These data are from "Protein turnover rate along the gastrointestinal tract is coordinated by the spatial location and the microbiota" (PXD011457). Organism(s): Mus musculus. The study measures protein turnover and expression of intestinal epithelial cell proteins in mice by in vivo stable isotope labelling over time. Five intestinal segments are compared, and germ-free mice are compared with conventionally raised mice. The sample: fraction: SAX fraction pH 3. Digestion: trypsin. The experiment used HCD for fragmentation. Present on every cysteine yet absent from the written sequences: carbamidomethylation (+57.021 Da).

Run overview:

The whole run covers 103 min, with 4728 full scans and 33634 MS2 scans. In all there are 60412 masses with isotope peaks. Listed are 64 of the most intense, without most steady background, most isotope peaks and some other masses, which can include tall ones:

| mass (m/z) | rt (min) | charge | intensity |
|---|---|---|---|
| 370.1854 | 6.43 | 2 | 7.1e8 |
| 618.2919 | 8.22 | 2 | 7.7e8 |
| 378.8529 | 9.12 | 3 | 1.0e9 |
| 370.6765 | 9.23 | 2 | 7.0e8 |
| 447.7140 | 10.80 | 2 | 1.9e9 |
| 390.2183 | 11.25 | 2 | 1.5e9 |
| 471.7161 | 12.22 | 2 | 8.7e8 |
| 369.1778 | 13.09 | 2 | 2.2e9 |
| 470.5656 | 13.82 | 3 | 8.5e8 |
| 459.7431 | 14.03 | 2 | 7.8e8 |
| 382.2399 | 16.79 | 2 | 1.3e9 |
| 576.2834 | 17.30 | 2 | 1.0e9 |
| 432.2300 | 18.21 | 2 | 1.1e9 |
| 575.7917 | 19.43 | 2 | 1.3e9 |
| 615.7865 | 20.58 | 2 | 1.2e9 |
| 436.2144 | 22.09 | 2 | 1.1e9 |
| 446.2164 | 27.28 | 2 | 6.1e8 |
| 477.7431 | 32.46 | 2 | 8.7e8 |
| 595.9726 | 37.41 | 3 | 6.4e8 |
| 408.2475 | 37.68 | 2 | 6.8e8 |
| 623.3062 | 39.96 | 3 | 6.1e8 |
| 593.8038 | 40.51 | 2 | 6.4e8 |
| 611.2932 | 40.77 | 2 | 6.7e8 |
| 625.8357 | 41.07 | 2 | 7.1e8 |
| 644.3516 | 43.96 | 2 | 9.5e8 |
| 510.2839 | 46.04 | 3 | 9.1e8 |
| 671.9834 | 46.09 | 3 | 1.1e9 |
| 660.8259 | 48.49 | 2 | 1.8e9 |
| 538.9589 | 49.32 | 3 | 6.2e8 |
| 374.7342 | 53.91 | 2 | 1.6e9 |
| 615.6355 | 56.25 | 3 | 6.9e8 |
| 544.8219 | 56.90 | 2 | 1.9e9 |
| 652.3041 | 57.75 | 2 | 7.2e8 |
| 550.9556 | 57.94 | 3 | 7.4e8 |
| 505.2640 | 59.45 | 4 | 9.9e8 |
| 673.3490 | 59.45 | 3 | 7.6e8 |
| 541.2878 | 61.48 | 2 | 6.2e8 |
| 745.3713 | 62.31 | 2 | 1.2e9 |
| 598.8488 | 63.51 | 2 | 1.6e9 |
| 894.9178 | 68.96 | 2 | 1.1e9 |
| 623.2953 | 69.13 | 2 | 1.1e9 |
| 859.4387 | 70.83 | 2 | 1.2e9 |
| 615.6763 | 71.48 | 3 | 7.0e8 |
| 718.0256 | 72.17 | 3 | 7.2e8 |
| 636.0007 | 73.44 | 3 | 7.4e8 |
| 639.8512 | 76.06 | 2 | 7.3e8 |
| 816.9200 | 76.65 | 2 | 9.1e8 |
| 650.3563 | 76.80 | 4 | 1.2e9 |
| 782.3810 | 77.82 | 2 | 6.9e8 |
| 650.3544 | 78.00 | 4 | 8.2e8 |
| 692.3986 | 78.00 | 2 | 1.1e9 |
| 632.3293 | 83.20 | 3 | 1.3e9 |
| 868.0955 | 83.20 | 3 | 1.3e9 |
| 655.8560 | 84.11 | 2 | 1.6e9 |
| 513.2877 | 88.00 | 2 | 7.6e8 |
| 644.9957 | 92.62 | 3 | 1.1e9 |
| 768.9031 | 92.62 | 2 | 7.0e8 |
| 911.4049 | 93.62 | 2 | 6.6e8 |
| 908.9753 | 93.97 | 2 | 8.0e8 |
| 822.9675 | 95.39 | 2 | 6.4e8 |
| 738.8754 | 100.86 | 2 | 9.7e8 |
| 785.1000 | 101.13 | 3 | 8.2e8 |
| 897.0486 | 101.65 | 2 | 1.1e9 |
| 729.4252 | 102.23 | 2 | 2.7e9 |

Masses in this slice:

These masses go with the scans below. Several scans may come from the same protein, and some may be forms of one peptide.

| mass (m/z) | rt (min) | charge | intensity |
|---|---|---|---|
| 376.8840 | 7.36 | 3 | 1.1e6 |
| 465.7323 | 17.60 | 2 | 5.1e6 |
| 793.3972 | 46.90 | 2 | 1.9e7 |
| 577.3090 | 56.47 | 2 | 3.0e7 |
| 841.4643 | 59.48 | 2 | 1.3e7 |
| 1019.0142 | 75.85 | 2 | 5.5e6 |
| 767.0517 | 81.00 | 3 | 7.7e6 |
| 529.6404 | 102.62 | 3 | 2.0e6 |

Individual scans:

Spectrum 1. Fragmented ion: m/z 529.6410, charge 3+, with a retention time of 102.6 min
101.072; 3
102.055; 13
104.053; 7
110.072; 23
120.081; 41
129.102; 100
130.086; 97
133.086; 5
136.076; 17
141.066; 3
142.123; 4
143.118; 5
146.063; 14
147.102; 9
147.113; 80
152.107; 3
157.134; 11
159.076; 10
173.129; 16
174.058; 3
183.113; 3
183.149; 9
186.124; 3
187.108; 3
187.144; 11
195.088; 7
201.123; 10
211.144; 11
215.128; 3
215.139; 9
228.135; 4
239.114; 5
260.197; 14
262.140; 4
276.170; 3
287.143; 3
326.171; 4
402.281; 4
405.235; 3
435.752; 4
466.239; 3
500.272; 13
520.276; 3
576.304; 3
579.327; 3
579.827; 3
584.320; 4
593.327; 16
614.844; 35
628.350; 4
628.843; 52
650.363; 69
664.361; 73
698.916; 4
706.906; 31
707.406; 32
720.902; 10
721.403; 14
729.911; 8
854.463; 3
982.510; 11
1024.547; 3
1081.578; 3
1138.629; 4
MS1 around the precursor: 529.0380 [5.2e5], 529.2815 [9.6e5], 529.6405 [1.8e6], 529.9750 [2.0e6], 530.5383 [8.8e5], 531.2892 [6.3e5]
Explained peaks:
| m/z | ion |
|---|---|
| 147.113 | y1 +K |
| 260.197 | y2 +L |
| 174.058 | b1 +[+42.0106]-M |
| 287.143 | b2 +L |
| 435.752 | b7++ |
| 593.327 | b10++ +EVS |
| 628.843 | b11++ +A |
| 664.361 | b12++ +A |
| 720.902 | b13++ +L |
| 129.102 | y1-H2O |
| 130.086 | y1-NH3 |
| 698.916 | y13-NH3++ |
| 982.510 | b8-NH3 |
| 1081.578 | b9-NH3 |
| 584.320 | b10-H2O++ |
| 146.063 | a1 |
| 141.066 | int SA-H2O |
| 159.076 | int SA |
| 187.108 | int VS |
| 187.144 | int TL-CO |
| 215.139 | int TL |
| 102.055 | imm(E) |
| 104.053 | imm(M) |
| 721.403 | b13++ 13C |
Best hit: [+42.0106]-MLGRTLREVSAALK - near certain

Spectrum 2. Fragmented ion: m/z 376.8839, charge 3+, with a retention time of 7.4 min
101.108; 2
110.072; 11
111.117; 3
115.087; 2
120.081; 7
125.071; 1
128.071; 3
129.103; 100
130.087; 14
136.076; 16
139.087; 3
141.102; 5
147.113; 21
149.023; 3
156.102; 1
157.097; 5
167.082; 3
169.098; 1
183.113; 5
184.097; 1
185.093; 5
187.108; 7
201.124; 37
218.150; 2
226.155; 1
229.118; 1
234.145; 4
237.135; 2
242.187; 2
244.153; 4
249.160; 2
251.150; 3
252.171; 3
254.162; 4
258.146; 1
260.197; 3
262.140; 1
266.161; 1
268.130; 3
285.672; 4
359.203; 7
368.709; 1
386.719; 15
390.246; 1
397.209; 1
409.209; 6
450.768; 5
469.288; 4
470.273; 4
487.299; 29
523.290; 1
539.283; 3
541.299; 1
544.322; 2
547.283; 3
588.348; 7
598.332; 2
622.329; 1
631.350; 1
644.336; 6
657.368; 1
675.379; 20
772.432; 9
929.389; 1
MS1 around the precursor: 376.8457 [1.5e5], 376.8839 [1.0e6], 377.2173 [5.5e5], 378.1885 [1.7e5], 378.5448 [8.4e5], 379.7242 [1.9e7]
Explained peaks:
| m/z | ion |
|---|---|
| 147.113 | y1 +K |
| 234.145 | y2 +S |
| 390.246 | y3 +R |
| 487.299 | y4 +P |
| 244.153 | y4++ |
| 588.348 | y5 +T |
| 675.379 | y6 +S |
| 772.432 | y7 +P |
| 386.719 | y7++ |
| 450.768 | y8++ +K |
| 229.118 | b2 +DL |
| 541.299 | b5 +KPS |
| 129.103 | y1-H2O |
| 130.087 | y1-NH3 |
| 469.288 | y4-H2O |
| 470.273 | y4-NH3 |
| 285.672 | y5-H2O++ |
| 657.368 | y6-H2O |
| 523.290 | b5-H2O |
| 201.124 | a2 |
| 157.097 | int PS-CO |
| 167.082 | int PS-H2O |
| 185.093 | int PS |
| 226.155 | int KP |
| 242.187 | int LK |
| 254.162 | int PR |
| 101.108 | imm(K) |
Best hit: DLKPSTPRSK - near certain

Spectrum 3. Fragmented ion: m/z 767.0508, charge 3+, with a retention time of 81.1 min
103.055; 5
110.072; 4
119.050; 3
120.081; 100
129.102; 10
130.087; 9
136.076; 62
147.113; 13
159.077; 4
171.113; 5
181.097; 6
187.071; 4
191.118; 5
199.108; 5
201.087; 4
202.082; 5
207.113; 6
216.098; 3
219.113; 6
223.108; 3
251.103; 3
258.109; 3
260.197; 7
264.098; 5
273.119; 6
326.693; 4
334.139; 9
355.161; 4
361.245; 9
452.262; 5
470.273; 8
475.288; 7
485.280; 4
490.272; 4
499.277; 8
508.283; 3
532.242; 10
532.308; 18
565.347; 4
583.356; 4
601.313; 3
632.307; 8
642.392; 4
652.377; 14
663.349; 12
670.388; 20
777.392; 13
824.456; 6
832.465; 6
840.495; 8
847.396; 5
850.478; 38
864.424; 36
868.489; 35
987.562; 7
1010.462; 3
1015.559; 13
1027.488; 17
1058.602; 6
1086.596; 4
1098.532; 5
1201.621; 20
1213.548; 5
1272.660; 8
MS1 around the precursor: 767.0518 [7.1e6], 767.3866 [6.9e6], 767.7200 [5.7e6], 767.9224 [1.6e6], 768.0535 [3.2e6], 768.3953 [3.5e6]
Explained peaks:
| m/z | ion |
|---|---|
| 147.113 | y1 +K |
| 260.197 | y2 +L |
| 361.245 | y3 +T |
| 475.288 | y4 +N |
| 532.308 | y5 +G |
| 663.349 | y6 +M |
| 777.392 | y7 +N |
| 864.424 | y8 +S |
| 1027.488 | y9 +Y |
| 1098.532 | y10 +A |
| 1213.548 | y11 +D |
| 201.087 | b2 +EA |
| 470.273 | b4 +IR |
| 583.356 | b5 +I |
| 670.388 | b6 +S |
| 868.489 | b8 +PT |
| 1015.559 | b9 +F |
| 508.283 | b9++ |
| 1086.596 | b10 +A |
| 1201.621 | b11 +D |
| 601.313 | b11++ |
| 1272.660 | b12 +A |
| 129.102 | y1-H2O |
| 130.087 | y1-NH3 |
| 847.396 | y8-NH3 |
| 1010.462 | y9-NH3 |
| 452.262 | b4-H2O |
| 565.347 | b5-H2O |
| 652.377 | b6-H2O |
| 326.693 | b6-H2O++ |
| 850.478 | b8-H2O |
| 499.277 | b9-H2O++ |
| 642.392 | a6 |
| 840.495 | a8 |
| 987.562 | a9 |
| 1058.602 | a10 |
| 159.077 | int AD-CO |
| 171.113 | int PT-CO |
| 181.097 | int PT-H2O |
| 187.071 | int AD |
| 191.118 | int FA-CO |
| 199.108 | int PT |
| 202.082 | int SN |
| 216.098 | int NT |
| 219.113 | int FA |
| 223.108 | int YS-CO |
| 251.103 | int YS |
| 258.109 | int ADA |
| 273.119 | int GNT |
| 334.139 | int FAD |
| 532.242 | int PTFAD |
| 120.081 | imm(F) |
| 136.076 | imm(Y) |
Best hit: EAIRISPTFADAYSNMGNTLK - near certain

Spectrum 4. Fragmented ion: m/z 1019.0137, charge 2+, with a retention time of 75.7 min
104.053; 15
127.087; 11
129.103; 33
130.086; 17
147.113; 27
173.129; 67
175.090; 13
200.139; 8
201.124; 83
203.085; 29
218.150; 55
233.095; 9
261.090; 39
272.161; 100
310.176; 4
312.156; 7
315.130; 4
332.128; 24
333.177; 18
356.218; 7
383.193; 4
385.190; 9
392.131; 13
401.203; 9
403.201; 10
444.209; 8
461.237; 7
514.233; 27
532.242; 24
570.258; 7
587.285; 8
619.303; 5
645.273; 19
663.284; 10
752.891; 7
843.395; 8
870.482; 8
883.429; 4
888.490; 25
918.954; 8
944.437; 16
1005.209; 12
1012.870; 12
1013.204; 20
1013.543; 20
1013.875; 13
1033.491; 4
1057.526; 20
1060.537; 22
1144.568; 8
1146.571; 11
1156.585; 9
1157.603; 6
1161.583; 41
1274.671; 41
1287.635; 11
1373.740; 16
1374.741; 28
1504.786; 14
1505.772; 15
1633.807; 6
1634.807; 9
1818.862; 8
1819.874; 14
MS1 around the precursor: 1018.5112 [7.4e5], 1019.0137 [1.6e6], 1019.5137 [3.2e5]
Explained peaks:
| m/z | ion |
|---|---|
| 147.113 | y1 +K |
| 218.150 | y2 +A |
| 918.954 | y16++ |
| 201.124 | b2 +SL |
| 1161.583 | b10 |
| 1274.671 | b11 +L |
| 1819.874 | b16 |
| 129.103 | y1-H2O |
| 130.086 | y1-NH3 |
| 200.139 | y2-H2O |
| 1144.568 | b10-NH3 |
| 173.129 | a2 |
| 272.161 | int SLA |
Best hit: SLRGYHRSFGLDDDSLAK - likely

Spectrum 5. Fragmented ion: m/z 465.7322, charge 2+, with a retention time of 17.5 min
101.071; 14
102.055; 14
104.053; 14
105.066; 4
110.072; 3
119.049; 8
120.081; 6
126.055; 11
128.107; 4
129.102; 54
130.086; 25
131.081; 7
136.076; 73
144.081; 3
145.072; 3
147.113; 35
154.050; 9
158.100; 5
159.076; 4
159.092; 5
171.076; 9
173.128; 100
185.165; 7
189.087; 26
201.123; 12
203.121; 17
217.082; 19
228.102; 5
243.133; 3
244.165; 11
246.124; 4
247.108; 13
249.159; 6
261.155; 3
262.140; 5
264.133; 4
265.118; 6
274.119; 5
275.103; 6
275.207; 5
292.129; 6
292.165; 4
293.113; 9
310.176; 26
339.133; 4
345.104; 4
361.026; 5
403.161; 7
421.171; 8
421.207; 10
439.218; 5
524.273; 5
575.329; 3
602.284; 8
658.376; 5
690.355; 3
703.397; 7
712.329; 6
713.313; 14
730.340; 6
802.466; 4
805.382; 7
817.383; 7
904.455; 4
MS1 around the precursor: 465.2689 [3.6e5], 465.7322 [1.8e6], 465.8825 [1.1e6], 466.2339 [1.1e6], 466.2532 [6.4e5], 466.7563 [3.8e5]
Explained peaks:
| m/z | ion |
|---|---|
| 147.113 | y1 +K |
| 310.176 | y2 +Y |
| 439.218 | y3 +E |
| 602.284 | y4 +Y |
| 730.340 | y5 +Q |
| 201.123 | b2 +SL |
| 129.102 | y1-H2O |
| 130.086 | y1-NH3 |
| 292.165 | y2-H2O |
| 421.207 | y3-H2O |
| 712.329 | y5-H2O |
| 713.313 | y5-NH3 |
| 173.128 | a2 |
| 264.133 | int QY-CO |
| 265.118 | int YE-CO |
| 275.103 | int YE-H2O |
| 292.129 | int QY |
| 293.113 | int YE |
| 403.161 | int QYE-H2O |
| 421.171 | int QYE |
| 101.071 | imm(Q) |
| 102.055 | imm(E) |
| 136.076 | imm(Y) |
Best hit: SLQYEYK - near certain

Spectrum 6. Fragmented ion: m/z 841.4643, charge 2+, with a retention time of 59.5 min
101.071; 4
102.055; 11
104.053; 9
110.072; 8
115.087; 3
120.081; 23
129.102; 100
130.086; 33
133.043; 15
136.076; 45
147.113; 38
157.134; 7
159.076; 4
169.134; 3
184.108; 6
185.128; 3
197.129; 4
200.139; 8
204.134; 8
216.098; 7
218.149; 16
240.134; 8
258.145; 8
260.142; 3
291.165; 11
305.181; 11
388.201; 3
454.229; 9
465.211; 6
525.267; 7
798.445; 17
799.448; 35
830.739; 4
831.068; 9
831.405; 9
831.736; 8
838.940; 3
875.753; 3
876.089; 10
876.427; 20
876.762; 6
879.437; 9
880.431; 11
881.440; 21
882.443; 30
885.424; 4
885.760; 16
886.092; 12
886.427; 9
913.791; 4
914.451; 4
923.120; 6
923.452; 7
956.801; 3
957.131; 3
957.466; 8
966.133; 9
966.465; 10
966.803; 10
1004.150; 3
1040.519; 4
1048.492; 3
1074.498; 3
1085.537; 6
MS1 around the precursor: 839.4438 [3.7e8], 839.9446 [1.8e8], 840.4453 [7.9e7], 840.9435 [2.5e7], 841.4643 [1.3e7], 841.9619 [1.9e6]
Explained peaks:
| m/z | ion |
|---|---|
| 147.113 | y1 +K |
| 204.134 | y2 +G |
| 291.165 | y3 +S |
| 454.229 | y4 +Y |
| 525.267 | y5 +A |
| 1040.519 | y10 |
| 185.128 | b2 +AL |
| 129.102 | y1-H2O |
| 130.086 | y1-NH3 |
| 157.134 | a2 |
| 136.076 | imm(Y) |
Best hit: ALNTKLDLSSLAYSGK picked at isotope +1 - toss-up

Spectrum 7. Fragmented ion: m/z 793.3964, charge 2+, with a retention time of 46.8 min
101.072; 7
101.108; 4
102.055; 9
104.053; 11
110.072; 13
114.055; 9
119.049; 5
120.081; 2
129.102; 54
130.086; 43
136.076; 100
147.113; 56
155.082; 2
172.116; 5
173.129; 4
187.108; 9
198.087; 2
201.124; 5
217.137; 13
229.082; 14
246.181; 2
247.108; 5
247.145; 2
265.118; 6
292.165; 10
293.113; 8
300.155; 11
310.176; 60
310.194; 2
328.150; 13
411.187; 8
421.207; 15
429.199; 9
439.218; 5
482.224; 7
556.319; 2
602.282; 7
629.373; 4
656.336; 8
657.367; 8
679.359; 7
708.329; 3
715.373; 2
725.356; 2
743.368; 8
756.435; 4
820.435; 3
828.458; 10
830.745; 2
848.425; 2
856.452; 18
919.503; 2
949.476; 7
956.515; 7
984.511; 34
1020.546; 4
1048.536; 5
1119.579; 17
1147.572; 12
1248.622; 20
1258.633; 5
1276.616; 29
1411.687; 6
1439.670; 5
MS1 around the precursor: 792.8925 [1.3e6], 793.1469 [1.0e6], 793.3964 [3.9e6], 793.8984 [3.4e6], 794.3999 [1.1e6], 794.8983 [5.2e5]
Against scan 5, the neutral mass is about 655.33 Da heavier. Shared peaks include scan 5's y1, y2, y3 and y4. Moved by the same mass: that scan's b2 to 856.452 (b8 here).
Explained peaks:
| m/z | ion |
|---|---|
| 147.113 | y1 +K |
| 310.176 | y2 +Y |
| 439.218 | y3 +E |
| 602.282 | y4 +Y |
| 1258.633 | y10 |
| 679.359 | y11++ +V |
| 114.055 | b1 +[+42.0106]-A |
| 229.082 | b2 +D |
| 328.150 | b3 +V |
| 429.199 | b4 +T |
| 656.336 | b6 +AR |
| 743.368 | b7 +S |
| 856.452 | b8 +L |
| 984.511 | b9 +Q |
| 1147.572 | b10 +Y |
| 1276.616 | b11 +E |
| 1439.670 | b12 +Y |
| 129.102 | y1-H2O |
| 130.086 | y1-NH3 |
| 292.165 | y2-H2O |
| 421.207 | y3-H2O |
| 411.187 | b4-H2O |
| 482.224 | b5-H2O |
| 725.356 | b7-H2O |
| 300.155 | a3 |
| 715.373 | a7 |
| 828.458 | a8 |
| 956.515 | a9 |
| 1119.579 | a10 |
| 1248.622 | a11 |
| 1411.687 | a12 |
| 173.129 | int VT-CO |
| 201.124 | int VT |
| 265.118 | int YE-CO |
| 293.113 | int YE |
| 101.072 | imm(Q) |
| 101.108 | imm(K) |
| 102.055 | imm(E) |
| 136.076 | imm(Y) |
Best hit: [+42.0106]-ADVTARSLQYEYK - near certain

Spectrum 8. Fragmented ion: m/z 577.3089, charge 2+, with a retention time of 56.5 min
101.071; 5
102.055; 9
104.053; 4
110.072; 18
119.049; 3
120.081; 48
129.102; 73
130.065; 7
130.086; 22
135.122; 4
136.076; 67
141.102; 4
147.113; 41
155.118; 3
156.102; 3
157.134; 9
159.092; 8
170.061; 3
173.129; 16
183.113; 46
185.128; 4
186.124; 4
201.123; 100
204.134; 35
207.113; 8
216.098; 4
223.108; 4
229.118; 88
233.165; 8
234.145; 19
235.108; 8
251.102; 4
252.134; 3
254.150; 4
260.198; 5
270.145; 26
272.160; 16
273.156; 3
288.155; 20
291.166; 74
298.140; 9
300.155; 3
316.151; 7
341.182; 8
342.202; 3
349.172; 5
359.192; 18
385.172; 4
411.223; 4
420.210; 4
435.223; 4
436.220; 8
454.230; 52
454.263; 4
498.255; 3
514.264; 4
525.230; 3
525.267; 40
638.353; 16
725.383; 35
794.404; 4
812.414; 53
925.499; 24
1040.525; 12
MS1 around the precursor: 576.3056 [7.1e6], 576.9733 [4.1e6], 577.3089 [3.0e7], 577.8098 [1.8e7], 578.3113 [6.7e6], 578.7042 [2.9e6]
Explained peaks:
| m/z | ion |
|---|---|
| 147.113 | y1 +K |
| 204.134 | y2 +G |
| 291.166 | y3 +S |
| 454.230 | y4 +Y |
| 525.267 | y5 +A |
| 638.353 | y6 +L |
| 725.383 | y7 +S |
| 812.414 | y8 +S |
| 925.499 | y9 +L |
| 1040.525 | y10 +D |
| 229.118 | b2 +LD |
| 342.202 | b3 +L |
| 129.102 | y1-H2O |
| 130.086 | y1-NH3 |
| 186.124 | y2-H2O |
| 273.156 | y3-H2O |
| 436.220 | y4-H2O |
| 794.404 | y8-H2O |
| 411.223 | b4-H2O |
| 498.255 | b5-H2O |
| 201.123 | a2 |
| 157.134 | int LA-CO |
| 185.128 | int LA |
| 207.113 | int AY-CO |
| 223.108 | int YS-CO |
| 235.108 | int AY |
| 251.102 | int YS |
| 254.150 | int SLA-H2O |
| 270.145 | int LSS-H2O |
| 272.160 | int SLA |
| 288.155 | int LSS |
| 298.140 | int DLS-H2O |
| 316.151 | int DLS |
| 359.192 | int SSLA |
| 435.223 | int SLAY |
| 136.076 | imm(Y) |
Best hit: LDLSSLAYSGK - near certain

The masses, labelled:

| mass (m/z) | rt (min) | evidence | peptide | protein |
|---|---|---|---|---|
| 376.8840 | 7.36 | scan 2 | DLKPSTPRSK | Npm1 |
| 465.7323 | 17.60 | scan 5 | SLQYEYK | Snrnp200 |
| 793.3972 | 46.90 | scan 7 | [+42.0106]-ADVTARSLQYEYK | Snrnp200 |
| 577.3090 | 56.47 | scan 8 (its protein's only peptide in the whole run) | LDLSSLAYSGK | Fxn (rests on one peptide) |
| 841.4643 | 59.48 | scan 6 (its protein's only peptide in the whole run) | ALNTKLDLSSLAYSGK picked at isotope +1 (uncertain) | Fxn, if the peptide is right (rests on one peptide) |
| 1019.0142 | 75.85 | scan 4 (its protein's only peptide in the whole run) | SLRGYHRSFGLDDDSLAK (uncertain) | Irgc, if the peptide is right (rests on one peptide) |
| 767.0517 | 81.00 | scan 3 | EAIRISPTFADAYSNMGNTLK | Ogt |
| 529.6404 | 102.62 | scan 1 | [+42.0106]-MLGRTLREVSAALK | Qrsl1 |

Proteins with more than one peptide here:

- Scans 5 and 7: 2 peptides of U5 small nuclear ribonucleoprotein 200 kDa helicase (Snrnp200, Q6P4T2). These scans cover residues 2-14 of its 2136 residues.